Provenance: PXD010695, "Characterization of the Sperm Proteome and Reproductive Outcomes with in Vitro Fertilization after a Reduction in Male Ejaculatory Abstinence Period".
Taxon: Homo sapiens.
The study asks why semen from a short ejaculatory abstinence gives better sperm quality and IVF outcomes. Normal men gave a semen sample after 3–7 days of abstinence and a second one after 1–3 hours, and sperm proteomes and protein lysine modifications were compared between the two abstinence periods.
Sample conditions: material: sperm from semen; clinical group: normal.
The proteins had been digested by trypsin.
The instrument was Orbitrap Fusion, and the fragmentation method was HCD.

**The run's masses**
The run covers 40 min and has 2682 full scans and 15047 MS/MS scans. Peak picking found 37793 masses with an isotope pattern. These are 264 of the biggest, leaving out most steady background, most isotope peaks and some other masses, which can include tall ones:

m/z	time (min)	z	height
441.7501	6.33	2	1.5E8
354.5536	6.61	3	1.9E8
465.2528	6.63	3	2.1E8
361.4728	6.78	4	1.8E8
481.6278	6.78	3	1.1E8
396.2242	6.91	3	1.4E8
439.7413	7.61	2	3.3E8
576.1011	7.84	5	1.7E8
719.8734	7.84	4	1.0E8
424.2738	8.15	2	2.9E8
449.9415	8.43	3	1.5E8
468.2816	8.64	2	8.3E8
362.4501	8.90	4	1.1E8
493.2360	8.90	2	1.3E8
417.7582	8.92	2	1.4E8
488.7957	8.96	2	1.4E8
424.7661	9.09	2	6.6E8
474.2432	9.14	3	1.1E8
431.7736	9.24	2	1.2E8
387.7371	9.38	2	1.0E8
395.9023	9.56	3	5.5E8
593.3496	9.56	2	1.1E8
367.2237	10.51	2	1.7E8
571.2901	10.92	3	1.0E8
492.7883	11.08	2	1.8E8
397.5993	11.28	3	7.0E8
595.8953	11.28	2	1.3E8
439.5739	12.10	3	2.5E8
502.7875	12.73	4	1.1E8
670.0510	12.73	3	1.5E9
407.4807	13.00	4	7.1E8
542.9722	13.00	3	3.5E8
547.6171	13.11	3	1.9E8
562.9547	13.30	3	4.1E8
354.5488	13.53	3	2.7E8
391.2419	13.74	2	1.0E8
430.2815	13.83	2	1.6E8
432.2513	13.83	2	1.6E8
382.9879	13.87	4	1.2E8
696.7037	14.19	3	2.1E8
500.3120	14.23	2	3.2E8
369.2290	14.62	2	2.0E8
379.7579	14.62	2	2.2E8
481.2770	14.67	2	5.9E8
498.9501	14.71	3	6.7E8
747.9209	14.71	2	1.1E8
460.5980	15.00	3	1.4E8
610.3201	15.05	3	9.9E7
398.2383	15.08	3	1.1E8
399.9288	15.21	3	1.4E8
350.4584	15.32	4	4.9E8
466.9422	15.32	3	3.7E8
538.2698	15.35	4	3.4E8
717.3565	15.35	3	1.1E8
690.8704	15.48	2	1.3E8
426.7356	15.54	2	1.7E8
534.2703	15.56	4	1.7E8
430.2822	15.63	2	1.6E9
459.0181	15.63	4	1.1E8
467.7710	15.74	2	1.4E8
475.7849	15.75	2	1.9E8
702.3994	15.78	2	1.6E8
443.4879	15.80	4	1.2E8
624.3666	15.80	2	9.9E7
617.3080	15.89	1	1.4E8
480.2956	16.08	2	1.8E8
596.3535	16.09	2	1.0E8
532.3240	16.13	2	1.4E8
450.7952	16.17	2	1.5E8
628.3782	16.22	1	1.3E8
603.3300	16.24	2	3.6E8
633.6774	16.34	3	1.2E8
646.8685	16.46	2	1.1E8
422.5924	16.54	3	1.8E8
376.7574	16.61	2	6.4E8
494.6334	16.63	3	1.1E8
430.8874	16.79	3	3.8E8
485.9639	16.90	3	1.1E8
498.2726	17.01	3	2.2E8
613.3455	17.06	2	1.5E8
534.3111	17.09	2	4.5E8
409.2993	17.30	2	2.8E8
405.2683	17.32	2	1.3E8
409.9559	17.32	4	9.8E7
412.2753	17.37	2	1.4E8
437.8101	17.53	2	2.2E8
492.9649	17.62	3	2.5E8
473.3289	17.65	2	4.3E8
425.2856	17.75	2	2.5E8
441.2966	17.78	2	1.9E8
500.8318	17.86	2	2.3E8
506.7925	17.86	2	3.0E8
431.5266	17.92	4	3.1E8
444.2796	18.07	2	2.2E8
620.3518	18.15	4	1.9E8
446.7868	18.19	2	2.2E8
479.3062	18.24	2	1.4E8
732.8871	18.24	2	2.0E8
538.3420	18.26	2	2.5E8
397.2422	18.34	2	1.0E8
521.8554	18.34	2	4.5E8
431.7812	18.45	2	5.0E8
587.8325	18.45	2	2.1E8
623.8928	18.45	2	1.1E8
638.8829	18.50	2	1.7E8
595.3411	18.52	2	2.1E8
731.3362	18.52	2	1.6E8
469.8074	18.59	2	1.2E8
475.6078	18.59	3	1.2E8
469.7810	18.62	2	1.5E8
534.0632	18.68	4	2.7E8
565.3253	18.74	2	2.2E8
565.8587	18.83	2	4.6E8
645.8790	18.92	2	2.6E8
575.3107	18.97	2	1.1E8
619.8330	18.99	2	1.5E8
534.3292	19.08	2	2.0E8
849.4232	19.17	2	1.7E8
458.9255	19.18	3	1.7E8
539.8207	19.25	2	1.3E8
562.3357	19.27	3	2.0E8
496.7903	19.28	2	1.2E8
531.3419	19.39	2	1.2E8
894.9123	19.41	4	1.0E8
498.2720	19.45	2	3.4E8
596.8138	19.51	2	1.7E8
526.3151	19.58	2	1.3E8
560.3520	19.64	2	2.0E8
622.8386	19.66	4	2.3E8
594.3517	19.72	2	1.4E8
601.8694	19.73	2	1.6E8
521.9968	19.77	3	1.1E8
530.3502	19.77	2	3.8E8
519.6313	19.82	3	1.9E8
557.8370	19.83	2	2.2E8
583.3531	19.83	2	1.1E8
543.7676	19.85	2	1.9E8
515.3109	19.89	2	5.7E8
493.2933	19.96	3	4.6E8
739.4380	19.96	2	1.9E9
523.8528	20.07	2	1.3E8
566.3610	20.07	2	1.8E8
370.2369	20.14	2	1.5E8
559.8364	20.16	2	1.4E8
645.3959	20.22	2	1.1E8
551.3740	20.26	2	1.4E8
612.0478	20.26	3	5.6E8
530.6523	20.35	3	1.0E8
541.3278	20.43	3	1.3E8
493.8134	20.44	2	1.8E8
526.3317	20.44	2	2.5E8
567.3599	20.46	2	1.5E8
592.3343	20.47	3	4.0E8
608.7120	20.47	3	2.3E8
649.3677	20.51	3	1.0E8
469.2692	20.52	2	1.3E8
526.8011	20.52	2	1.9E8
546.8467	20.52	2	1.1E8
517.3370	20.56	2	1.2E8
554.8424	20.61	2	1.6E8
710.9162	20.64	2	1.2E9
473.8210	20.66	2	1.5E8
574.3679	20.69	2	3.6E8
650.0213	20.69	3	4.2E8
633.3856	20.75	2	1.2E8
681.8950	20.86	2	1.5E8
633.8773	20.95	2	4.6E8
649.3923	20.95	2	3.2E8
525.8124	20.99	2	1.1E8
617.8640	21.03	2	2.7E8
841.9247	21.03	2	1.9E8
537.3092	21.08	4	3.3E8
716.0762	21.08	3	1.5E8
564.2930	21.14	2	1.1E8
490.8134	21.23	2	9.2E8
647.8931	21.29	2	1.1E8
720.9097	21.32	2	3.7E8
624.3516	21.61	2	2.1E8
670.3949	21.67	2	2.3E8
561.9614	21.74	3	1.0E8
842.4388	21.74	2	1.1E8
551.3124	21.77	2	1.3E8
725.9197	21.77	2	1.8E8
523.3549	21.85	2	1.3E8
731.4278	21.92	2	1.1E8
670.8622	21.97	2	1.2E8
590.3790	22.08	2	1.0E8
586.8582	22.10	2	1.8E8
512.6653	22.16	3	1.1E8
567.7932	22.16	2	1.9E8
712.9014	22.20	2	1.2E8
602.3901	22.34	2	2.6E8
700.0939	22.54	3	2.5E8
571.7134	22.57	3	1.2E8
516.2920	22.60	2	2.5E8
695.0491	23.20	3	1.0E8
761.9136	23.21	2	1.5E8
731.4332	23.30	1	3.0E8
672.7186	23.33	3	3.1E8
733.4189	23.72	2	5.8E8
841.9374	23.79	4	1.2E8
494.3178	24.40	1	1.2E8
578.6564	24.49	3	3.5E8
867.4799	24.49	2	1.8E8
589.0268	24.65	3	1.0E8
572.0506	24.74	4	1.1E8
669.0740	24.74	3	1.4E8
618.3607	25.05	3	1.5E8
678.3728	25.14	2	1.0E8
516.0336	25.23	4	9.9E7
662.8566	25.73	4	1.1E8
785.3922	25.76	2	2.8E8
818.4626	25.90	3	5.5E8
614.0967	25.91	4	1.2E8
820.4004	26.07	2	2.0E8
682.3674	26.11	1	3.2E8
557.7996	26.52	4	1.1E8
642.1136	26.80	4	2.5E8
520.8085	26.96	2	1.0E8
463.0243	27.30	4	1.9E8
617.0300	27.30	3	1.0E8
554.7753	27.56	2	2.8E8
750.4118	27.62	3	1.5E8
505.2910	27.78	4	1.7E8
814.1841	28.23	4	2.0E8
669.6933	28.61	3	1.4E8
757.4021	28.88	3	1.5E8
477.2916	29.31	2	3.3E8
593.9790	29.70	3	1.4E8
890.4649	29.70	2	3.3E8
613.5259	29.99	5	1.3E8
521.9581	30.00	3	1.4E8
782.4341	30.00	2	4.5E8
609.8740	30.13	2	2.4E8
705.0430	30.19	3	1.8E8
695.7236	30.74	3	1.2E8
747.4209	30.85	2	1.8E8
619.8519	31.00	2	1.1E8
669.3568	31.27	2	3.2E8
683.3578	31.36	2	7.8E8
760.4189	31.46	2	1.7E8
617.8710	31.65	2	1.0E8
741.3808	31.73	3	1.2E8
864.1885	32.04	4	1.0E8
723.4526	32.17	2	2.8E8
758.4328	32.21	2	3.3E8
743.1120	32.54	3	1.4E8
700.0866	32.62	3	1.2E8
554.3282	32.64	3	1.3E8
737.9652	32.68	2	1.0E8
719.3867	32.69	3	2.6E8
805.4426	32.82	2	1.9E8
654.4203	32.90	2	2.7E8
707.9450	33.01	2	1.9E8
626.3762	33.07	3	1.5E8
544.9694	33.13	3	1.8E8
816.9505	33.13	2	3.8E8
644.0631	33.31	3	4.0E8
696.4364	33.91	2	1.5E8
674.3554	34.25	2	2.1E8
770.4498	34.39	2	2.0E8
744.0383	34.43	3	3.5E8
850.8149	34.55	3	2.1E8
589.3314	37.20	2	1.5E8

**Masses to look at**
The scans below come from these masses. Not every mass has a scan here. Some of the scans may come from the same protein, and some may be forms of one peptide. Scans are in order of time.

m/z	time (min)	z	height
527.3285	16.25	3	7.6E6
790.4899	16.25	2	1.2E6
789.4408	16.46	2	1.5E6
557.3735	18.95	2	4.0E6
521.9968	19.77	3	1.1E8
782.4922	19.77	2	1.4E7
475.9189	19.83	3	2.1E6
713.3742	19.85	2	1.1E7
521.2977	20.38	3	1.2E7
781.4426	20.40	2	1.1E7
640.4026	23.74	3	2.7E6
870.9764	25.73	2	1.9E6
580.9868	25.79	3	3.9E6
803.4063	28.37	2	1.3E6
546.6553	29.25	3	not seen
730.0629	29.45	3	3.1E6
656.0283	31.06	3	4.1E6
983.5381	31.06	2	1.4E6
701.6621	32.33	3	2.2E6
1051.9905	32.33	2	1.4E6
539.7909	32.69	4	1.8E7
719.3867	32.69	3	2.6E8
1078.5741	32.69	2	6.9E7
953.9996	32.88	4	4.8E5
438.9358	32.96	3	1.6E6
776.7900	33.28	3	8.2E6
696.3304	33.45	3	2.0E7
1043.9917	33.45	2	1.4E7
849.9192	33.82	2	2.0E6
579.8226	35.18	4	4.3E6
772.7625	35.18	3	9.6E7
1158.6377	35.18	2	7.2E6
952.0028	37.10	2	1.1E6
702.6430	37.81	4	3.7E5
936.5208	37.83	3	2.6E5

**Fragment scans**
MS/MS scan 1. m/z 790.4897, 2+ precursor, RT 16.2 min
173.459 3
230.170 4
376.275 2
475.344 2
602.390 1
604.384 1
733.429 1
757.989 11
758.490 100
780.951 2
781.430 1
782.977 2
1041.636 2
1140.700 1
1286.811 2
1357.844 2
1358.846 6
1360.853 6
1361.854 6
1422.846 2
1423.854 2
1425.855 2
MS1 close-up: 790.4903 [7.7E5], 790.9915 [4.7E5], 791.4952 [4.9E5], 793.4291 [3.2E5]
Peak assignments: 376.275 y1 +K[TMT6plex], 475.344 y2 +V, 604.384 y3 +E, 733.429 y4 +E, 602.390 y6^2 +K[TMT6plex]I, 1041.636 b5-CH4SO, 1140.700 b6-CH4SO, 758.490 prec-CH4SO^2, 230.170 tag ion
Matches:
* [TMT6plex]-M[Oxidation]K[TMT6plex]IEEVK[TMT6plex]	90%
From: RuvB-like 1 (RUVBL1, Q9Y265)

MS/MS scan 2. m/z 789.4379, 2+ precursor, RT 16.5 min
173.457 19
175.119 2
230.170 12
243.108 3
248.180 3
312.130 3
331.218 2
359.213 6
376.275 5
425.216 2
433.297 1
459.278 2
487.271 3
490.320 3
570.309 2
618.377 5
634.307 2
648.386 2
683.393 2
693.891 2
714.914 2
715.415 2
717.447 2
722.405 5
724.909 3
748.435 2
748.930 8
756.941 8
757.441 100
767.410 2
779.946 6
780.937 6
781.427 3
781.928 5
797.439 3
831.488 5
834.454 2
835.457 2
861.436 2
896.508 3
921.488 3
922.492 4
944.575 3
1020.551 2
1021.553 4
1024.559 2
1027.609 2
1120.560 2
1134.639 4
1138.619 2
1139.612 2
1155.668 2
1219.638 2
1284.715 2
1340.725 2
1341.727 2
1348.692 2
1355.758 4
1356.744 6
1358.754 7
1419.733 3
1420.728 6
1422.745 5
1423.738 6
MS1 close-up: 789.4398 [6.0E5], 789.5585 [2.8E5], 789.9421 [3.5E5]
Peak assignments: 376.275 y1 +K[TMT6plex], 490.320 y2 +N, 618.377 y3 +Q, 717.447 y4 +V, 831.488 y5 +N, 944.575 y6 +L, 359.213 b1 +[TMT6plex]-E, 487.271 b2 +Q, 634.307 b3 +M[Oxidation], 861.436 b5 +LN, 1027.609 y7-CH4SO, 1155.668 y8-CH4SO, 570.309 b3-CH4SO, 683.393 b4-CH4SO, 797.439 b5-CH4SO, 896.508 b6-CH4SO, 1024.559 b7-CH4SO, 331.218 a1, 459.278 a2, 757.441 prec-CH4SO^2, 230.170 tag ion
Matches:
* [TMT6plex]-EQM[Oxidation]LNVQNK[TMT6plex]	90%
From: Tubulin beta-4B chain (TUBB4B, P68371) (or a close relative)

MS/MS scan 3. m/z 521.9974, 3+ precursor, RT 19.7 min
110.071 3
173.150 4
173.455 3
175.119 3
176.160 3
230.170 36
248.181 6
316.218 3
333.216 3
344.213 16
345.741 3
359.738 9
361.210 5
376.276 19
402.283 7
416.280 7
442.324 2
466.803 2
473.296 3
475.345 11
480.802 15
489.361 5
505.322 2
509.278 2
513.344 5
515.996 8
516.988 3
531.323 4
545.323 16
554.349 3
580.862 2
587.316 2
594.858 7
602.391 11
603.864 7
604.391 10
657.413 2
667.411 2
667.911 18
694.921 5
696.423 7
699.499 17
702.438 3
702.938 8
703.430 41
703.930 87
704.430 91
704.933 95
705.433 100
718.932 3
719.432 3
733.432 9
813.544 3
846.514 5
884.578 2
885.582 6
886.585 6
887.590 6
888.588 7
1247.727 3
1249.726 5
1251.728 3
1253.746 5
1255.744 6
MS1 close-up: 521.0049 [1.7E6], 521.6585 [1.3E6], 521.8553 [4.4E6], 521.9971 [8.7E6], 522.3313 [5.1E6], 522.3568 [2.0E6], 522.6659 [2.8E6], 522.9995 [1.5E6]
Against scan 1, the neutral mass is about 15.99 Da lighter. The peaks in common include scan 1's y1, y2, y3, y4 and y6^2.
Peak assignments: 376.276 y1 +K[TMT6plex], 475.345 y2 +V, 604.391 y3 +E, 733.432 y4 +E, 846.514 y5 +I, 602.391 y6^2 +K[TMT6plex], 361.210 b1 +[TMT6plex]-M, 359.738 b2^2 +K[TMT6plex], 416.280 b3^2 +I, 480.802 b4^2 +E, 545.323 b5^2 +E, 594.858 b6^2 +V, 813.544 b3-H2O, 333.216 a1, 515.996 prec-H2O^3, 230.170 tag ion
Matches:
* [TMT6plex]-MK[TMT6plex]IEEVK[TMT6plex]	99%
From: RuvB-like 1 (RUVBL1, Q9Y265)

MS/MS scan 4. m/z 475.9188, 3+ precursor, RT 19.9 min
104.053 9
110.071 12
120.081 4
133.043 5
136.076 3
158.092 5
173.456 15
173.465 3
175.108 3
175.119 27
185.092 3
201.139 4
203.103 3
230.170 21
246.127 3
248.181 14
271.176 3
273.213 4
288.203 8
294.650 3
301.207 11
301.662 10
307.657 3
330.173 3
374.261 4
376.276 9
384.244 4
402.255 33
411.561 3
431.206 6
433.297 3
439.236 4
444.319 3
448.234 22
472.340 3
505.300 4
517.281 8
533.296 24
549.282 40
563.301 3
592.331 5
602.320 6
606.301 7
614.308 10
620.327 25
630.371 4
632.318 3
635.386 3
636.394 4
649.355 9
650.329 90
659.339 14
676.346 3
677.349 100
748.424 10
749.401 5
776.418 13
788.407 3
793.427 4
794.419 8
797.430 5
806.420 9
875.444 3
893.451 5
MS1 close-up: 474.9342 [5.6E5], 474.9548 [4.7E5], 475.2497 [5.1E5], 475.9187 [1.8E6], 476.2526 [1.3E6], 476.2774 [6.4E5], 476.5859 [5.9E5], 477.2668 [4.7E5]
Peak assignments: 175.119 y1 +R, 288.203 y2 +L, 448.234 y3 +C[Carbamidomethyl], 549.282 y4 +T, 650.329 y5 +T, 749.401 y6 +V, 806.420 y7 +G, 893.451 y8 +S, 301.207 b1 +[TMT6plex]-A, 402.255 b2 +T, 533.296 b3 +M, 620.327 b4 +S, 677.349 b5 +G, 776.418 b6 +V, 158.092 y1-NH3, 271.176 y2-NH3, 431.206 y3-NH3, 632.318 y5-H2O, 788.407 y7-H2O, 875.444 y8-H2O, 384.244 b2-H2O, 602.320 b4-H2O, 659.339 b5-H2O, 273.213 a1, 374.261 a2, 505.300 a3, 592.331 a4, 649.355 a5, 748.424 a6, 175.108 int(TT-CO), 185.092 int(TT-H2O), 203.103 int(TT), 104.053 immonium M, 133.043 immonium C(cam), 230.170 tag ion
Matches:
* [TMT6plex]-ATMSGVTTC[Carbamidomethyl]LR	99%
From: Tubulin beta-4B chain (TUBB4B, P68371) (or a close relative)

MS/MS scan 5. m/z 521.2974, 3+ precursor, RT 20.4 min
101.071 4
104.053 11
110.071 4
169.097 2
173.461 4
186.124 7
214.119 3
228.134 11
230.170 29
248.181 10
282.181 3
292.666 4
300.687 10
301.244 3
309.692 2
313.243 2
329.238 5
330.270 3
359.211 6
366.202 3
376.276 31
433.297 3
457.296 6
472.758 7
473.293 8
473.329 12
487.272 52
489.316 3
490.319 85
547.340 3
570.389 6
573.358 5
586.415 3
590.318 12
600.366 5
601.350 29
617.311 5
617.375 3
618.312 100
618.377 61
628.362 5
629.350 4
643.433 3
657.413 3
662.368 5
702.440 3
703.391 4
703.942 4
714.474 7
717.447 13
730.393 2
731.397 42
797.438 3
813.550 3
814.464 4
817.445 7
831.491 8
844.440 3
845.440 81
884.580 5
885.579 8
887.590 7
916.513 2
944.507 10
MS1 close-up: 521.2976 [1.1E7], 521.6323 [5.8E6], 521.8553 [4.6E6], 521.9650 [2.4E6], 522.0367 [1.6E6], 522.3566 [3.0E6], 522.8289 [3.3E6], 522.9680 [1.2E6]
Compared with scan 2, the neutral mass is about 15.99 Da lighter. The peaks in common include scan 2's b1, b2, y1, y2, y3, y4 and y5. Moved by the same mass: that scan's b3 to 618.312, b5 to 845.440.
Peak assignments: 376.276 y1 +K[TMT6plex], 490.319 y2 +N, 618.377 y3 +Q, 309.692 y3^2, 717.447 y4 +V, 831.491 y5 +N, 359.211 b1 +[TMT6plex]-E, 487.272 b2 +Q, 618.312 b3 +M, 731.397 b4 +L, 845.440 b5 +N, 944.507 b6 +V, 473.293 y2-NH3, 600.366 y3-H2O, 601.350 y3-NH3, 814.464 y5-NH3, 590.318 a3, 817.445 a5, 916.513 a6, 186.124 int(NV-CO), 214.119 int(NV), 228.134 int(LN), 101.071 immonium Q, 104.053 immonium M, 230.170 tag ion
Matches:
* [TMT6plex]-EQMLNVQNK[TMT6plex]	99%
From: Tubulin beta-4B chain (TUBB4B, P68371) (or a close relative)

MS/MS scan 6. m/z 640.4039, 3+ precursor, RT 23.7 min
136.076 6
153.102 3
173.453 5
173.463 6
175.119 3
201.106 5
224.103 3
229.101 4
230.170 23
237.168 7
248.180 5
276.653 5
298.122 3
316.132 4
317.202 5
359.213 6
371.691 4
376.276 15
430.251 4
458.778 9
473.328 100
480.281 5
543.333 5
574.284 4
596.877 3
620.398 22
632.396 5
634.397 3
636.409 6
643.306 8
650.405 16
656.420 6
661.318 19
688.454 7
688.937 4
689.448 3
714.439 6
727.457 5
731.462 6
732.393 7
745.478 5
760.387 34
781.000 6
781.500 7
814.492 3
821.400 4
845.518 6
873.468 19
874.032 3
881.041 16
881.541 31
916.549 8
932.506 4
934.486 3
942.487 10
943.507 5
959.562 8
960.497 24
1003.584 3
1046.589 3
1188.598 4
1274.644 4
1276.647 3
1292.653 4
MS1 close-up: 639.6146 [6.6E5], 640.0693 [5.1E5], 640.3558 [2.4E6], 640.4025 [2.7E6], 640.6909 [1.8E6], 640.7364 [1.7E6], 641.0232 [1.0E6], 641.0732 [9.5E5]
Peak assignments: 376.276 y1 +K[TMT6plex], 620.398 y3 +PF, 596.877 y6^2 +SQK[TMT6plex], 632.396 y7^2 +A, 688.937 y8^2 +L, 745.478 y9^2 +L, 781.000 y10^2 +A, 359.213 b1 +[TMT6plex]-E, 430.251 b2 +A, 543.333 b3 +L, 656.420 b4 +L, 727.457 b5 +A, 814.492 b6 +S, 650.405 b8^2 +QK[TMT6plex], 634.397 prec-H2O^3, 230.170 tag ion, 781.500 y10^2 M+1
Matches:
* [TMT6plex]-EALLASQK[TMT6plex]PFK[TMT6plex]	95%
From: Protein FAM161A (FAM161A, Q3B820)

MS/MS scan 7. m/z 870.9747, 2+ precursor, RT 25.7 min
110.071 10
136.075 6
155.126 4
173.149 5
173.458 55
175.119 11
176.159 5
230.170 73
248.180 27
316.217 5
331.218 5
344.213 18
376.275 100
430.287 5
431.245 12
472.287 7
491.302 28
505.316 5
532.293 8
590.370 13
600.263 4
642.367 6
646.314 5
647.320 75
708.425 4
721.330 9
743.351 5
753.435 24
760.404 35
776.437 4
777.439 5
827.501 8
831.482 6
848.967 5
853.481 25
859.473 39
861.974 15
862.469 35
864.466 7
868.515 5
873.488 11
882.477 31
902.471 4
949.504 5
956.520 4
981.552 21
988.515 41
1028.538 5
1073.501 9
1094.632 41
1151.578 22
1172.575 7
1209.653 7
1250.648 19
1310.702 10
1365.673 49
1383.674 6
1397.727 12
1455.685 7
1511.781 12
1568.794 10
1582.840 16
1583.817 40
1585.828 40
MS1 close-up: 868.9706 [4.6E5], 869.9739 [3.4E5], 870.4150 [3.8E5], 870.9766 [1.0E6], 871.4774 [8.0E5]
Peak assignments: 376.275 y1 +K[TMT6plex], 491.302 y2 +D, 590.370 y3 +V, 753.435 y4 +Y, 882.477 y5 +E, 981.552 y6 +V, 1094.632 y7 +L, 1209.653 y8 +D, 1310.702 y9 +T, 1397.727 y10 +S, 344.213 b1 +[TMT6plex]-N, 431.245 b2 +S, 532.293 b3 +T, 647.320 b4 +D, 760.404 b5 +L, 859.473 b6 +V, 988.515 b7 +E, 1151.578 b8 +Y, 1250.648 b9 +V, 1365.673 b10 +D, 864.466 y5-H2O, 316.217 a1, 831.482 a6, 861.974 prec-H2O^2, 862.469 prec-NH3^2, 136.075 immonium Y, 230.170 tag ion
Matches:
* [TMT6plex]-NSTDLVEYVDK[TMT6plex]	99%
From: Protein FAM81B (FAM81B, Q96LP2)

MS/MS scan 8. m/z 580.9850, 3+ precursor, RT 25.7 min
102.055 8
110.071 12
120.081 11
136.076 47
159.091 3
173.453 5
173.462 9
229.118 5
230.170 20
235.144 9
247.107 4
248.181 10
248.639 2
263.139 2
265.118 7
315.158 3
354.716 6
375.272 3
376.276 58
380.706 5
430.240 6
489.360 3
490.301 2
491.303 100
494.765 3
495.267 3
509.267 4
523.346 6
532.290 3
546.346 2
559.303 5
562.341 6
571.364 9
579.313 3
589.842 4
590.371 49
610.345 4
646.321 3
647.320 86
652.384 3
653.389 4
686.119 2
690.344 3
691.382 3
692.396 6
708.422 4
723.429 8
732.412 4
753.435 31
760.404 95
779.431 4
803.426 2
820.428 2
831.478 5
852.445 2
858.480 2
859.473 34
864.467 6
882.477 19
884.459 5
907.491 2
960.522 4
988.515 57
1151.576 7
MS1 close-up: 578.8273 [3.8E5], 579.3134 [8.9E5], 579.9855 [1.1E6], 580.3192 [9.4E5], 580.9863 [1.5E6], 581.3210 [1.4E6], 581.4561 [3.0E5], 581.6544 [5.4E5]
The same neutral mass as scan 7, at another charge and at about the same time. The peaks in common include that scan's b6, b7, b8, y1, y2, y3, y4 and y5.
Peak assignments: 376.276 y1 +K[TMT6plex], 491.303 y2 +D, 590.371 y3 +V, 753.435 y4 +Y, 882.477 y5 +E, 532.290 b3 +[TMT6plex]-NST, 647.320 b4 +D, 760.404 b5 +L, 859.473 b6 +V, 988.515 b7 +E, 1151.576 b8 +Y, 864.467 y5-H2O, 732.412 a5, 831.478 a6, 960.522 a7, 229.118 int(DL), 235.144 int(YV-CO), 263.139 int(YV), 102.055 immonium E, 136.076 immonium Y, 230.170 tag ion
Matches:
* [TMT6plex]-NSTDLVEYVDK[TMT6plex]	99%
From: Protein FAM81B (FAM81B, Q96LP2)
Likely interfering peptide: [TMT6plex]-LVEHFC[Carbamidomethyl]AEFK[TMT6plex], charge 3, m/z 579.99; its peaks: 523.346 y2, 571.364 b3, 652.384 y3, 708.422 b4, 723.429 y4

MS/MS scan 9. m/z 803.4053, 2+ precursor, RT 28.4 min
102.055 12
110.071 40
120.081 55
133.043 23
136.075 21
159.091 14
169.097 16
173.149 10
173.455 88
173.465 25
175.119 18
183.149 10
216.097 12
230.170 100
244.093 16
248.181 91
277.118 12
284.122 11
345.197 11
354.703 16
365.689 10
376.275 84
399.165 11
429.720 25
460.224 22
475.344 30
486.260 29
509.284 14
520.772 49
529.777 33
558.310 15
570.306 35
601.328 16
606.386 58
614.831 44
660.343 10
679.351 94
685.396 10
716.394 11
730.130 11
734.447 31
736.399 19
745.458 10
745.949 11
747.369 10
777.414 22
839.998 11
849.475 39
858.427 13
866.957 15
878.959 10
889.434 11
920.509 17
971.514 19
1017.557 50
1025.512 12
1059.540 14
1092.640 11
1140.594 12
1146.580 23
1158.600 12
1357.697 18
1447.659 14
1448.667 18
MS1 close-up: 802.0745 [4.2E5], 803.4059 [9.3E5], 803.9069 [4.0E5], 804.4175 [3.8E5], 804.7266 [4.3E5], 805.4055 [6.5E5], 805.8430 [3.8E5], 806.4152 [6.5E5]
Peak assignments: -
Matches: not identified

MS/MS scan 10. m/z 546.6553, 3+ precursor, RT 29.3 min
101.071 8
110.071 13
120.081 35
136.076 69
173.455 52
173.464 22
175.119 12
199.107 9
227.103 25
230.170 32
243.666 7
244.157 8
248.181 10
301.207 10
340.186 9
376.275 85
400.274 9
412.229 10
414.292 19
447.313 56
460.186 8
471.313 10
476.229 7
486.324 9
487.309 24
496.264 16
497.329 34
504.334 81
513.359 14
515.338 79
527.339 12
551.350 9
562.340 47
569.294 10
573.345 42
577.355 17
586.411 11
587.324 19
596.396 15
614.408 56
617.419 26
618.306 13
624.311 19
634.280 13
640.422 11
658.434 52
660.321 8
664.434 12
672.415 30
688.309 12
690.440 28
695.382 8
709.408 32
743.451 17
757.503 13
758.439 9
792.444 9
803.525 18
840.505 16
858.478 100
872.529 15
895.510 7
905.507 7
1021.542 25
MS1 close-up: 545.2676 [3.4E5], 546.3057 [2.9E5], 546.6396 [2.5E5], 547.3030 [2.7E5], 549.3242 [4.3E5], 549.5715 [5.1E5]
Peak assignments: 376.275 y1 +K[TMT6plex], 504.334 y2 +Q, 617.419 y3 +L, 895.510 y5 +DY, 573.345 b3 +[TMT6plex]-TEL, 672.415 b4 +V, 743.451 b5 +A, 858.478 b6 +D, 1021.542 b7 +Y, 486.324 y2-H2O, 487.309 y2-NH3, 244.157 y2-NH3^2, 101.071 immonium Q, 136.076 immonium Y, 230.170 tag ion
Matches:
* [TMT6plex]-TELVADYLQK[TMT6plex]	99%
From: Putative malate dehydrogenase 1B (MDH1B, Q5I0G3)

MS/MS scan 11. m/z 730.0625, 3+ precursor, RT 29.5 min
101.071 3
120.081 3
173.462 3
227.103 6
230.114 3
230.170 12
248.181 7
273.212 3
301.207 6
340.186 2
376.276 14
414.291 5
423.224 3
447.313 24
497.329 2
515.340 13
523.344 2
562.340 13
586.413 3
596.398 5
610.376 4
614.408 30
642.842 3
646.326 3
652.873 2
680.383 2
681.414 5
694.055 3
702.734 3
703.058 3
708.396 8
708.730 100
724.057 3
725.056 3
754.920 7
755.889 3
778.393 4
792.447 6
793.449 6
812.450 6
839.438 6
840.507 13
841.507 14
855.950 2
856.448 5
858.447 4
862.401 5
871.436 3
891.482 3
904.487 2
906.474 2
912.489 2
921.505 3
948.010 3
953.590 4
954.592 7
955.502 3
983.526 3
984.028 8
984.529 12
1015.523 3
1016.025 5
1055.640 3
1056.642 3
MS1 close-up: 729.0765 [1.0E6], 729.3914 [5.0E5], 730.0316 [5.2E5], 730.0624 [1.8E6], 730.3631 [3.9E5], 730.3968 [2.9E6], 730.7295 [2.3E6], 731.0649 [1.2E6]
Peak assignments: -
Matches: no reliable match

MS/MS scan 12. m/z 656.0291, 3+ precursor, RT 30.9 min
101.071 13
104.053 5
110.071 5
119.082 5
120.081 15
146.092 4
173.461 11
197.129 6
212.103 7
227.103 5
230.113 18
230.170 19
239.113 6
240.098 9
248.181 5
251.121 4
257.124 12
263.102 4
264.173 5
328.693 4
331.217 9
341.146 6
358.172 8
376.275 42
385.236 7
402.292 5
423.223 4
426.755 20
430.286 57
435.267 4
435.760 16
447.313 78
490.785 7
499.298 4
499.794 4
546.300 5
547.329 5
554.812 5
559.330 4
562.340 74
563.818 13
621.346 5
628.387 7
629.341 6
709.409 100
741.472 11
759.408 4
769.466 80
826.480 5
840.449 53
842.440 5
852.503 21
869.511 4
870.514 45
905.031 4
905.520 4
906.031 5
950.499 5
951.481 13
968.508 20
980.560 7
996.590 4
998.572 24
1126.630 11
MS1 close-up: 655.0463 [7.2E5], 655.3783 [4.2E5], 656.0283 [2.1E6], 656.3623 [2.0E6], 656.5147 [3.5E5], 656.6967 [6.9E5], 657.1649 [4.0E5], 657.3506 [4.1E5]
Peak assignments: 376.275 y1 +K[TMT6plex], 447.313 y2 +A, 562.340 y3 +D, 709.409 y4 +F, 840.449 y5 +M, 968.508 y6 +Q, 331.217 b1 +[TMT6plex]-T, 430.286 b2 +V, 769.466 b5 +PEL, 870.514 b6 +T, 998.572 b7 +Q, 1126.630 b8 +Q, 950.499 y6-H2O, 951.481 y6-NH3, 852.503 b6-H2O, 980.560 b7-H2O, 402.292 a2, 741.472 a5, 197.129 int(VP), 212.103 int(TQ-H2O), 227.103 int(PE), 230.113 int(TQ), 257.124 int(QQ), 263.102 int(FD), 358.172 int(TQQ), 101.071 immonium Q, 104.053 immonium M, 120.081 immonium F, 230.170 tag ion
Matches:
* [TMT6plex]-TVPELTQQMFDAK[TMT6plex]	99%
From: Tubulin beta-4B chain (TUBB4B, P68371) (or a close relative)

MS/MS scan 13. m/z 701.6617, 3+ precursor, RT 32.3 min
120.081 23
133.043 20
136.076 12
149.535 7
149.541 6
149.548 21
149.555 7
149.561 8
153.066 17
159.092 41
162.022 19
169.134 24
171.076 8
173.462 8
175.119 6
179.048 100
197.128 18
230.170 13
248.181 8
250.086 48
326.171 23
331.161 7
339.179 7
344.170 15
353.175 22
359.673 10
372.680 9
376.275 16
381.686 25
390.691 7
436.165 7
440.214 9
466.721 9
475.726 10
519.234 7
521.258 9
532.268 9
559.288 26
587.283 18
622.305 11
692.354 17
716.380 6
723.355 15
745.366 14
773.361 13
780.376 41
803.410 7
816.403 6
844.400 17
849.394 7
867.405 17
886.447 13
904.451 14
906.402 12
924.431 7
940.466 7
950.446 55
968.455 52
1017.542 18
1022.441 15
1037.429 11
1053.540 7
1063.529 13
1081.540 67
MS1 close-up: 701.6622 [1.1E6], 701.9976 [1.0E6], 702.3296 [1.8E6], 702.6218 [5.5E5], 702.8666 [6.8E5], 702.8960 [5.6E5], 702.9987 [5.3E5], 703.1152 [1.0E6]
Peak assignments: 179.048 y1 +C[Carbamidomethyl], 250.086 y2 +A, 436.165 y3 +W, 1022.441 y9, 521.258 b3 +[TMT6plex]-SGM[Oxidation], 622.305 b4 +T, 723.355 b5 +T, 780.376 b6 +G, 867.405 b7 +S, 968.455 b8 +T, 1081.540 b9 +L, 716.380 b6-CH4SO, 803.410 b7-CH4SO, 849.394 b7-H2O, 904.451 b8-CH4SO, 950.446 b8-H2O, 1017.542 b9-CH4SO, 1063.529 b9-H2O, 940.466 a8, 1053.540 a9, 169.134 int(PV-CO), 197.128 int(PV), 326.171 int(PVE), 440.214 int(PVEGG), 587.283 int(PVEGGF), 120.081 immonium F, 133.043 immonium C(cam), 159.092 immonium W, 230.170 tag ion
Matches:
* [TMT6plex]-SGM[Oxidation]TTGSTLPVEGGFWAC[Carbamidomethyl]	99%
From: L-xylulose reductase (DCXR, Q7Z4W1)

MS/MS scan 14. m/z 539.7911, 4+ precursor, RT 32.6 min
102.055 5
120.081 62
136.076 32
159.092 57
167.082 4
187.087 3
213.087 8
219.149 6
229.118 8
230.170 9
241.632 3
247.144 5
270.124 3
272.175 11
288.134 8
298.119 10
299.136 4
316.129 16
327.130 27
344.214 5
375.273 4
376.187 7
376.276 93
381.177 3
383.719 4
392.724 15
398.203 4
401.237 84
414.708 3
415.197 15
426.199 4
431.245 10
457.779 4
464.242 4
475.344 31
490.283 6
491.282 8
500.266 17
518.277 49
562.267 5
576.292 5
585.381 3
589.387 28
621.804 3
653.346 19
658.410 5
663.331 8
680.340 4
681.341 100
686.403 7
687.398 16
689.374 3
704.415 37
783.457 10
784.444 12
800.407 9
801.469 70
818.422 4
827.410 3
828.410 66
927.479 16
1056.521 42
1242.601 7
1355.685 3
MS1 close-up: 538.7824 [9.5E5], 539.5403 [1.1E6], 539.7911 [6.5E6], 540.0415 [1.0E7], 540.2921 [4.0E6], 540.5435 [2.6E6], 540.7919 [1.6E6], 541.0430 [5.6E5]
Peak assignments: 376.276 y1 +K[TMT6plex], 475.344 y2 +V, 589.387 y3 +N, 704.415 y4 +N[Deamidated], 801.469 y5 +P, 401.237 y5^2, 457.779 y6^2 +I, 344.214 b1 +[TMT6plex]-N, 431.245 b2 +S, 518.277 b3 +S, 681.341 b4 +Y, 828.410 b5 +F, 927.479 b6 +V, 1056.521 b7 +E, 1242.601 b8 +W, 1355.685 b9 +I, 686.403 y4-H2O, 784.444 y5-NH3, 392.724 y5-NH3^2, 500.266 b3-H2O, 663.331 b4-H2O, 490.283 a3, 653.346 a4, 213.087 int(PN[Deamidated]), 219.149 int(FV-CO), 229.118 int(VE), 247.144 int(FV), 288.134 int(EW-CO), 298.119 int(EW-H2O), 316.129 int(EW), 327.130 int(PN[Deamidated]N), 376.187 int(FVE), 415.197 int(VEW), 426.199 int(PN[Deamidated]NV), 562.267 int(FVEW), 102.055 immonium E, 120.081 immonium F, 136.076 immonium Y, 159.092 immonium W, 230.170 tag ion
Matches:
* [TMT6plex]-NSSYFVEWIPN[Deamidated]NVK[TMT6plex]	98%
From: Tubulin beta-4B chain (TUBB4B, P68371) (or a close relative)

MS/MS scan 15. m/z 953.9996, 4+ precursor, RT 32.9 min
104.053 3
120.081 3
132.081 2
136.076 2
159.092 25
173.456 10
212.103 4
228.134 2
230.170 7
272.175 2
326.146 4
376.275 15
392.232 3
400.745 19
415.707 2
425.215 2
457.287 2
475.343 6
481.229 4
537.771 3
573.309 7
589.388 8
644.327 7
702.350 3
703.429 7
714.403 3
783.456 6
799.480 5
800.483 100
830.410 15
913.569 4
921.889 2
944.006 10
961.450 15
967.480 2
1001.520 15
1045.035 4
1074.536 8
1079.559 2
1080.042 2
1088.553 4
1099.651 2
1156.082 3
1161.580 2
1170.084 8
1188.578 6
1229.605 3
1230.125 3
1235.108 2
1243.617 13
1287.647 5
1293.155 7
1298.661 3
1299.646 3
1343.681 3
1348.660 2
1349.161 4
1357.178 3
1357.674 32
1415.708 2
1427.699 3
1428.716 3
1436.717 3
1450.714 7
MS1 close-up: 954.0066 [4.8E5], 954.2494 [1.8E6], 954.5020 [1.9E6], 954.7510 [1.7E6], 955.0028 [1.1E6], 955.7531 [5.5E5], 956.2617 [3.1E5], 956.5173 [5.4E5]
Against scan 14, the neutral mass is about 1656.83 Da heavier. The peaks in common include scan 14's y1, y2 and y3.
Peak assignments: 376.275 y1 +K[TMT6plex], 475.343 y2 +V, 589.388 y3 +N, 703.429 y4 +N, 800.483 y5 +P, 400.745 y5^2, 913.569 y6 +I, 457.287 y6^2, 1099.651 y7 +W, 573.309 b3 +[TMT6plex]-EVD, 702.350 b4 +E, 830.410 b5 +Q, 961.450 b6 +M, 1074.536 b7 +L, 1188.578 b8 +N, 1287.647 b9 +V, 1415.708 b10 +Q, 944.006 b12^2 +NK[TMT6plex], 1001.520 b13^2 +N[Deamidated], 1045.035 b14^2 +S, 1088.553 b15^2 +S, 1170.084 b16^2 +Y, 1243.617 b17^2 +F, 1293.155 b18^2 +V, 1357.674 b19^2 +E, 1450.714 b20^2 +W, 783.456 y5-NH3, 392.232 y5-NH3^2, 1080.042 b15-NH3^2, 1161.580 b16-NH3^2, 1235.108 b17-NH3^2, 1348.660 b19-H2O^2, 1349.161 b19-NH3^2, 212.103 int(PN), 228.134 int(LN), 326.146 int(PNN), 425.215 int(PNNV), 104.053 immonium M, 120.081 immonium F, 136.076 immonium Y, 159.092 immonium W, 230.170 tag ion
Matches:
* [TMT6plex]-EVDEQMLNVQNK[TMT6plex]N[Deamidated]SSYFVEWIPNNVK[TMT6plex]	95%
From: Tubulin beta-4B chain (TUBB4B, P68371) (or a close relative)

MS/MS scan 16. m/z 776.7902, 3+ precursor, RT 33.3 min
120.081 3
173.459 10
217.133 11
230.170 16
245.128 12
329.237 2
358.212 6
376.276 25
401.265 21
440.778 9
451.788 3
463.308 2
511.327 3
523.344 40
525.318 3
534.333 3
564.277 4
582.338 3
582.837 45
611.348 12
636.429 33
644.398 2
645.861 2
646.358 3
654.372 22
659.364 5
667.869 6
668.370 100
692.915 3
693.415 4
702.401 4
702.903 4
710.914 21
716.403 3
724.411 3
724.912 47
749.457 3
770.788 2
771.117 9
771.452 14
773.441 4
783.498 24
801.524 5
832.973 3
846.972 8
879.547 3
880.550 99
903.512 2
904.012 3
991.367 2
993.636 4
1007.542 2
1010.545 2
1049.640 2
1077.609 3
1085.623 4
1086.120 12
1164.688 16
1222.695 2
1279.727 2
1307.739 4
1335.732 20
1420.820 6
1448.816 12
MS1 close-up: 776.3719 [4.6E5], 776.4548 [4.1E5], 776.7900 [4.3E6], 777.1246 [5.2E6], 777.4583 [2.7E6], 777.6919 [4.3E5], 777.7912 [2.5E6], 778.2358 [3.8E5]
Peak assignments: 376.276 y1 +K[TMT6plex], 523.344 y2 +F, 636.429 y3 +L, 783.498 y4 +F, 880.550 y5 +P, 440.778 y5^2, 993.636 y6 +L, 1279.727 y9 +N[Deamidated]GN, 329.237 b1 +[TMT6plex]-V, 801.524 b3 +K[TMT6plex]D, 401.265 b3^2, 451.788 b4^2 +T, 1049.640 b5 +F, 525.318 b5^2, 582.837 b6^2 +N[Deamidated], 611.348 b7^2 +G, 1335.732 b8 +N, 668.370 b8^2, 1448.816 b9 +L, 724.912 b9^2, 773.441 b10^2 +P, 846.972 b11^2 +F, 903.512 b12^2 +L, 659.364 b8-H2O^2, 716.403 b9-NH3^2, 1307.739 a8, 1420.820 a9, 770.788 prec-H2O^3, 771.117 prec-NH3^3, 1164.688 prec^2, 217.133 int(PF-CO), 245.128 int(PF), 358.212 int(LPF), 120.081 immonium F, 230.170 tag ion, 771.452 prec-NH3^3 M+1, 904.012 b12^2 M+1
Matches:
* [TMT6plex]-VK[TMT6plex]DTFN[Deamidated]GNLPFLFK[TMT6plex]	99%
From: Mannose-6-phosphate isomerase (MPI, P34949)

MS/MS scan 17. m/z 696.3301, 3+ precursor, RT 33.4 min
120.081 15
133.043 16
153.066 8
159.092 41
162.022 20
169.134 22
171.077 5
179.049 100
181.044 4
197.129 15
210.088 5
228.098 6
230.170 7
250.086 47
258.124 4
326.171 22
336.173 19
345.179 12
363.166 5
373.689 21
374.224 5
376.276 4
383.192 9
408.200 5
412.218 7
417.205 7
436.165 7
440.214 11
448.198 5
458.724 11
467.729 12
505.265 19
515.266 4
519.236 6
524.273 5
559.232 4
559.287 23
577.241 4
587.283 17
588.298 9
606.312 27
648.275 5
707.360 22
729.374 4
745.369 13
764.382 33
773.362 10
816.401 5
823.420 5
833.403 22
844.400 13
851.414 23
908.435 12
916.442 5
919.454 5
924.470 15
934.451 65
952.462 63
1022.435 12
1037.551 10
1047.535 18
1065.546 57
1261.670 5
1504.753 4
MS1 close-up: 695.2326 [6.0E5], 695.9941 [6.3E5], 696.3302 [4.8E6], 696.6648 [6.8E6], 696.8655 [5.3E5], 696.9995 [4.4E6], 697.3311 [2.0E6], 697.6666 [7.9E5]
Against scan 13, the neutral mass is about 15.99 Da lighter. The peaks in common include scan 13's y1, y2, y3 and y9. Moved by the same mass: that scan's b3 to 505.265, b4 to 606.312, b5 to 707.360, b6 to 764.382, b7 to 851.414.
Peak assignments: 179.049 y1 +C[Carbamidomethyl], 250.086 y2 +A, 436.165 y3 +W, 1022.435 y9, 374.224 b2 +[TMT6plex]-SG, 505.265 b3 +M, 606.312 b4 +T, 707.360 b5 +T, 764.382 b6 +G, 851.414 b7 +S, 952.462 b8 +T, 1065.546 b9 +L, 1261.670 b11 +PV, 1504.753 b14 +EGG, 588.298 b4-H2O, 833.403 b7-H2O, 934.451 b8-H2O, 1047.535 b9-H2O, 823.420 a7, 924.470 a8, 1037.551 a9, 169.134 int(PV-CO), 197.129 int(PV), 258.124 int(WA), 326.171 int(PVE), 383.192 int(PVEG), 440.214 int(PVEGG), 448.198 int(GGFW), 587.283 int(PVEGGF), 120.081 immonium F, 133.043 immonium C(cam), 159.092 immonium W, 230.170 tag ion
Matches:
* [TMT6plex]-SGMTTGSTLPVEGGFWAC[Carbamidomethyl]	99%
From: L-xylulose reductase (DCXR, Q7Z4W1)

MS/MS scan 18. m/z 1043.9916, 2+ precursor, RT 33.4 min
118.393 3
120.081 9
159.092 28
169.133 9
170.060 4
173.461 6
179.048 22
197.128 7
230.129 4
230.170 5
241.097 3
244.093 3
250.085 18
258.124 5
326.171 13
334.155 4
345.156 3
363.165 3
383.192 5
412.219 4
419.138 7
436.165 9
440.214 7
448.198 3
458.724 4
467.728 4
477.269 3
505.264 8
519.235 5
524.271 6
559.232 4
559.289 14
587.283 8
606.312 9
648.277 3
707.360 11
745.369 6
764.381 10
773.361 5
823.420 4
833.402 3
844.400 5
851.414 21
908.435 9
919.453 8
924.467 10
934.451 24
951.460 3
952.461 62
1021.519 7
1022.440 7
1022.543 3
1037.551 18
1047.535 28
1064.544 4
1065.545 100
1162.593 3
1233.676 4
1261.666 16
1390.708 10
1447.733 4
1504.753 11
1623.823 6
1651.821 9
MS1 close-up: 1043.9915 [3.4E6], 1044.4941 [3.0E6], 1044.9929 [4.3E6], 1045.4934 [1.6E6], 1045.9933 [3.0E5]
Same neutral mass as scan 17, at another charge and at about the same time. Shared peaks include that scan's b8, b9, b11, b14, y1, y2, y3 and y9.
Peak assignments: 179.048 y1 +C[Carbamidomethyl], 250.085 y2 +A, 436.165 y3 +W, 1022.440 y9, 505.264 b3 +[TMT6plex]-SGM, 606.312 b4 +T, 707.360 b5 +T, 764.381 b6 +G, 851.414 b7 +S, 952.461 b8 +T, 1065.545 b9 +L, 1162.593 b10 +P, 1261.666 b11 +V, 1390.708 b12 +E, 1447.733 b13 +G, 1504.753 b14 +G, 1651.821 b15 +F, 833.402 b7-H2O, 934.451 b8-H2O, 1047.535 b9-H2O, 477.269 a3, 823.420 a7, 924.467 a8, 1037.551 a9, 1233.676 a11, 1623.823 a15, 169.133 int(PV-CO), 197.128 int(PV), 230.129 int(WA-CO), 244.093 int(EGG), 258.124 int(WA), 326.171 int(PVE), 334.155 int(FW), 383.192 int(PVEG), 440.214 int(PVEGG), 448.198 int(GGFW), 587.283 int(PVEGGF), 120.081 immonium F, 159.092 immonium W, 230.170 tag ion
Matches:
* [TMT6plex]-SGMTTGSTLPVEGGFWAC[Carbamidomethyl]	99%
From: L-xylulose reductase (DCXR, Q7Z4W1)

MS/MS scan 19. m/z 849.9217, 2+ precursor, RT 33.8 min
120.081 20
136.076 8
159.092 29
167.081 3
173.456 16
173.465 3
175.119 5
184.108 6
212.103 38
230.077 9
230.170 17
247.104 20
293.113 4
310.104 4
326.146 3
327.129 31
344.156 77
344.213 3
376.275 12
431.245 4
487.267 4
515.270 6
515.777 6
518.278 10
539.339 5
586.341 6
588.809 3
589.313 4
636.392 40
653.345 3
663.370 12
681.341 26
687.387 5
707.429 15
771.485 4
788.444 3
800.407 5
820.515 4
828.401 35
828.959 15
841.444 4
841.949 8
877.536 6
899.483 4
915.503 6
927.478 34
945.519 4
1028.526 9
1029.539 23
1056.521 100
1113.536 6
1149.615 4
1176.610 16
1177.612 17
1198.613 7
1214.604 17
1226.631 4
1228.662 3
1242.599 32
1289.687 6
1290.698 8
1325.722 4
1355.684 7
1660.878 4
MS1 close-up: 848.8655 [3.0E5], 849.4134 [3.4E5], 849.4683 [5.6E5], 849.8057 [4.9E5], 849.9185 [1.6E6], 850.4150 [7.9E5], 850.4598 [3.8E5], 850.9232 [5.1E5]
Compared with scan 14, the neutral mass is about 457.31 Da lighter. Shared peaks include that scan's b2, b3, b4, b5, b6, b7, b8 and b9. Moved by the same mass: that scan's y4 to 247.104 (y2 here), y5 to 344.156 (y3 here).
Peak assignments: 247.104 y2 +NN, 344.156 y3 +P, 344.213 b1 +[TMT6plex]-N, 431.245 b2 +S, 518.278 b3 +S, 681.341 b4 +Y, 828.401 b5 +F, 927.478 b6 +V, 1056.521 b7 +E, 1242.599 b8 +W, 1355.684 b9 +I, 230.077 y2-NH3, 326.146 y3-H2O, 327.129 y3-NH3, 653.345 a4, 899.483 a6, 1028.526 a7, 1214.604 a8, 184.108 int(PN-CO), 212.103 int(PN), 120.081 immonium F, 136.076 immonium Y, 159.092 immonium W, 230.170 tag ion
Matches:
* [TMT6plex]-NSSYFVEWIPNN	99%
From: Tubulin beta-4B chain (TUBB4B, P68371) (or a close relative)

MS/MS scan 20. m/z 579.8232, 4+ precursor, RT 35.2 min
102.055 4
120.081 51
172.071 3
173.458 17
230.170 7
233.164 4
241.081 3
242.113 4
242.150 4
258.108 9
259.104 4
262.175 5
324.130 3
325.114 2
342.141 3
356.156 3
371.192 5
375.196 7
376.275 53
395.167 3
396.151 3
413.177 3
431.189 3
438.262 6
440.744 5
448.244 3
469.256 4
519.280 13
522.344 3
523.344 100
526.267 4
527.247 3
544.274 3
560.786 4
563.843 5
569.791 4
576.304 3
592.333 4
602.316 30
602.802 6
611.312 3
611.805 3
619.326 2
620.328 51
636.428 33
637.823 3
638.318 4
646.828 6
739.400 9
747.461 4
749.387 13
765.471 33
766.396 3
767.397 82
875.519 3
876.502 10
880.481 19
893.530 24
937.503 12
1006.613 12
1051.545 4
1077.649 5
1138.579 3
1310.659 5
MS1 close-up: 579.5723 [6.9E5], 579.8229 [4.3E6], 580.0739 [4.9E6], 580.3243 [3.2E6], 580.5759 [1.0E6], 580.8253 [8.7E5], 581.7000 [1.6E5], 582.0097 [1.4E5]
Peak assignments: 376.275 y1 +K[TMT6plex], 523.344 y2 +F, 262.175 y2^2, 636.428 y3 +L, 765.471 y4 +E, 893.530 y5 +Q, 1006.613 y6 +I, 1077.649 y7 +A, 448.244 b2 +[TMT6plex]-MS, 519.280 b3 +A, 620.328 b4 +T, 767.397 b5 +F, 880.481 b6 +I, 937.503 b7 +G, 1051.545 b8 +N, 1138.579 b9 +S, 1310.659 b11 +TA, 747.461 y4-H2O, 875.519 y5-H2O, 876.502 y5-NH3, 438.262 y5-H2O^2, 602.316 b4-H2O, 749.387 b5-H2O, 592.333 a4, 739.400 a5, 172.071 int(GN), 242.150 int(IQ), 258.108 int(QE), 259.104 int(GNS), 371.192 int(IQE), 102.055 immonium E, 120.081 immonium F, 230.170 tag ion
Matches:
* [TMT6plex]-MSATFIGNSTAIQELFK[TMT6plex]	90%
* [TMT6plex]-M[Oxidation]AATFIGNSTAIQELFK[TMT6plex]	5%
The fragments do not clearly separate these candidates.
From: Tubulin beta-4B chain (TUBB4B, P68371) (or a close relative)

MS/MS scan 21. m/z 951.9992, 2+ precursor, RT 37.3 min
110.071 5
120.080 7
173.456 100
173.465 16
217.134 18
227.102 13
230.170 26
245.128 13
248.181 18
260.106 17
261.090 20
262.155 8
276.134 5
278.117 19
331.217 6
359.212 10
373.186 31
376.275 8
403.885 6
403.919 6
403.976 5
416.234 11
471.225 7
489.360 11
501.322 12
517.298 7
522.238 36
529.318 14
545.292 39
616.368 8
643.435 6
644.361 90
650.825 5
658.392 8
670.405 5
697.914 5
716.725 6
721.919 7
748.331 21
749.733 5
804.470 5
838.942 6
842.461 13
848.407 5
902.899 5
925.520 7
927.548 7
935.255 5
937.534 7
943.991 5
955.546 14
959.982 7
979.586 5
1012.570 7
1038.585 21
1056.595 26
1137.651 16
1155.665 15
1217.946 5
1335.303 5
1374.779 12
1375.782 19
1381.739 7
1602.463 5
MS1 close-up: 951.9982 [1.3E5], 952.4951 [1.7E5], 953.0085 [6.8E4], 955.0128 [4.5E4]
Peak assignments: 278.117 y2 +QM, 522.238 y4 +PF, 748.331 y6 +PE, 359.212 b1 +[TMT6plex]-E, 545.292 b2 +W, 644.361 b3 +V, 842.461 b5 +PT, 955.546 b6 +I, 1056.595 b7 +T, 1155.665 b8 +V, 260.106 y2-H2O, 261.090 y2-NH3, 937.534 b6-H2O, 1038.585 b7-H2O, 1137.651 b8-H2O, 331.217 a1, 517.298 a2, 616.368 a3, 927.548 a6, 217.134 int(PF-CO), 227.102 int(PE), 245.128 int(PF), 276.134 int(FQ), 373.186 int(PFQ), 471.225 int(PEPF), 120.080 immonium F, 230.170 tag ion
Matches:
* [TMT6plex]-EWVPTITVPEPFQM	99%
From: Protein FAM161A (FAM161A, Q3B820)

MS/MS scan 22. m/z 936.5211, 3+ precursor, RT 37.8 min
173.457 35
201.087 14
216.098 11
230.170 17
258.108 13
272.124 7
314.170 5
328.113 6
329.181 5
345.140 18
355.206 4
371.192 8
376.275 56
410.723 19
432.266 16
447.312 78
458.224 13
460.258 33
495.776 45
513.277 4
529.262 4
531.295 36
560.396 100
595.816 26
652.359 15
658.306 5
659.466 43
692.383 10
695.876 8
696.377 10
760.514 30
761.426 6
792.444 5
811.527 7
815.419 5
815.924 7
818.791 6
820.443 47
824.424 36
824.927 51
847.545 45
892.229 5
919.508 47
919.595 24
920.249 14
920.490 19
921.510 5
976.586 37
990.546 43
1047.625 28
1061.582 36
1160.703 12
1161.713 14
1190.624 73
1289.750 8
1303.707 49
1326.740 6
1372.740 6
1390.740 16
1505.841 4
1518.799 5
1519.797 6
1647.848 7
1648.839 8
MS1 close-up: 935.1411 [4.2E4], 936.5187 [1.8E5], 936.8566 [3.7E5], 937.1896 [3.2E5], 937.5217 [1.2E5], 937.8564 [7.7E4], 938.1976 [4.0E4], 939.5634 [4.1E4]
Peak assignments: 376.275 y1 +K[TMT6plex], 447.312 y2 +A, 560.396 y3 +I, 659.466 y4 +V, 760.514 y5 +T, 847.545 y6 +S, 976.586 y7 +E, 1047.625 y8 +A, 1160.703 y9 +L, 1289.750 y10 +E, 432.266 b2 +[TMT6plex]-TT, 692.383 b4 +PY, 820.443 b5 +Q, 919.508 b6 +V, 990.546 b7 +A, 1061.582 b8 +A, 1190.624 b9 +E, 1303.707 b10 +I, 1390.740 b11 +S, 1518.799 b12 +Q, 1647.848 b13 +E, 1372.740 b11-H2O, 792.444 a5, 201.087 int(AE), 216.098 int(SQ), 258.108 int(QE), 272.124 int(AAE), 314.170 int(AEI), 329.181 int(ISQ), 345.140 int(SQE), 371.192 int(QEL), 458.224 int(EISQ), 230.170 tag ion, 1161.713 y9 M+1, 1519.797 b12 M+1, 1648.839 b13 M+1
Matches:
* [TMT6plex]-TTPYQVAAEISQELAESTVIAK[TMT6plex]	99%
From: Threonine--tRNA ligase 2, cytoplasmic (TARS3, A2RTX5)

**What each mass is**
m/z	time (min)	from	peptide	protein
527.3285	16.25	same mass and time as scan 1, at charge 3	[TMT6plex]-M[Oxidation]K[TMT6plex]IEEVK[TMT6plex]	RUVBL1
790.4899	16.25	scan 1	[TMT6plex]-M[Oxidation]K[TMT6plex]IEEVK[TMT6plex]	RUVBL1
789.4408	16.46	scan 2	[TMT6plex]-EQM[Oxidation]LNVQNK[TMT6plex]	TUBB4B (or a close relative)
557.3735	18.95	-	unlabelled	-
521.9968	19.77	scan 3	[TMT6plex]-MK[TMT6plex]IEEVK[TMT6plex]	RUVBL1
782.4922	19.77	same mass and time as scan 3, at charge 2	[TMT6plex]-MK[TMT6plex]IEEVK[TMT6plex]	RUVBL1
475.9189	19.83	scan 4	[TMT6plex]-ATMSGVTTC[Carbamidomethyl]LR	TUBB4B (or a close relative)
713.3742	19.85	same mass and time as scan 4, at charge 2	[TMT6plex]-ATMSGVTTC[Carbamidomethyl]LR	TUBB4B (or a close relative)
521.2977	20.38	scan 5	[TMT6plex]-EQMLNVQNK[TMT6plex]	TUBB4B (or a close relative)
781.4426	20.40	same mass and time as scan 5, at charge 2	[TMT6plex]-EQMLNVQNK[TMT6plex]	TUBB4B (or a close relative)
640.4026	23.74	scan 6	[TMT6plex]-EALLASQK[TMT6plex]PFK[TMT6plex]	FAM161A
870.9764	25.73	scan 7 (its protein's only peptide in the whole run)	[TMT6plex]-NSTDLVEYVDK[TMT6plex]	FAM81B (rests on one peptide)
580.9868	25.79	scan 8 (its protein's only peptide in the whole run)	[TMT6plex]-NSTDLVEYVDK[TMT6plex]	FAM81B (rests on one peptide)
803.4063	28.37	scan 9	unlabelled	-
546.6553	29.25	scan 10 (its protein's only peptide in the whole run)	[TMT6plex]-TELVADYLQK[TMT6plex]	MDH1B (rests on one peptide)
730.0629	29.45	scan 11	unlabelled	-
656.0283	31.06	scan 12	[TMT6plex]-TVPELTQQMFDAK[TMT6plex]	TUBB4B (or a close relative)
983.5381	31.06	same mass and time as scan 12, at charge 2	[TMT6plex]-TVPELTQQMFDAK[TMT6plex]	TUBB4B (or a close relative)
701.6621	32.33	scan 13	[TMT6plex]-SGM[Oxidation]TTGSTLPVEGGFWAC[Carbamidomethyl]	DCXR
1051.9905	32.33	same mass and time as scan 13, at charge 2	[TMT6plex]-SGM[Oxidation]TTGSTLPVEGGFWAC[Carbamidomethyl]	DCXR
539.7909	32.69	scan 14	[TMT6plex]-NSSYFVEWIPN[Deamidated]NVK[TMT6plex]	TUBB4B (or a close relative)
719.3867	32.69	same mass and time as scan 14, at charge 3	[TMT6plex]-NSSYFVEWIPN[Deamidated]NVK[TMT6plex]	TUBB4B (or a close relative)
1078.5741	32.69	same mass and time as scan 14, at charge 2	[TMT6plex]-NSSYFVEWIPN[Deamidated]NVK[TMT6plex]	TUBB4B (or a close relative)
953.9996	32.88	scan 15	[TMT6plex]-EVDEQMLNVQNK[TMT6plex]N[Deamidated]SSYFVEWIPNNVK[TMT6plex]	TUBB4B (or a close relative)
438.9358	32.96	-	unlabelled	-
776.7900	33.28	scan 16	[TMT6plex]-VK[TMT6plex]DTFN[Deamidated]GNLPFLFK[TMT6plex]	MPI
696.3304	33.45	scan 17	[TMT6plex]-SGMTTGSTLPVEGGFWAC[Carbamidomethyl]	DCXR
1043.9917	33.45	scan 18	[TMT6plex]-SGMTTGSTLPVEGGFWAC[Carbamidomethyl]	DCXR
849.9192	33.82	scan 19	[TMT6plex]-NSSYFVEWIPNN	TUBB4B (or a close relative)
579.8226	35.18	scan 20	[TMT6plex]-MSATFIGNSTAIQELFK[TMT6plex]	TUBB4B (or a close relative)
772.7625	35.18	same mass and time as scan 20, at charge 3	[TMT6plex]-MSATFIGNSTAIQELFK[TMT6plex]	TUBB4B (or a close relative)
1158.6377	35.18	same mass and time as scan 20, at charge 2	[TMT6plex]-MSATFIGNSTAIQELFK[TMT6plex]	TUBB4B (or a close relative)
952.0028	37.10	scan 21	[TMT6plex]-EWVPTITVPEPFQM	FAM161A
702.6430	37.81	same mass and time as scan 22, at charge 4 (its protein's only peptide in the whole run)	[TMT6plex]-TTPYQVAAEISQELAESTVIAK[TMT6plex]	TARS3 (rests on one peptide)
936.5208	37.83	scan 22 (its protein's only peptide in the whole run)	[TMT6plex]-TTPYQVAAEISQELAESTVIAK[TMT6plex]	TARS3 (rests on one peptide)

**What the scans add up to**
- Scans 2, 4, 5, 12, 14, 15, 19 and 20: 7 peptides of Tubulin beta-4B chain (TUBB4B, P68371). These scans cover residues 231-241, 285-297, 325-350 and 363-379 of its 445 residues. Each could also come from a close relative.
- Scans 6 and 21: 2 peptides of Protein FAM161A (FAM161A, Q3B820). These scans cover residues 231-244 and 316-326 of its 660 residues.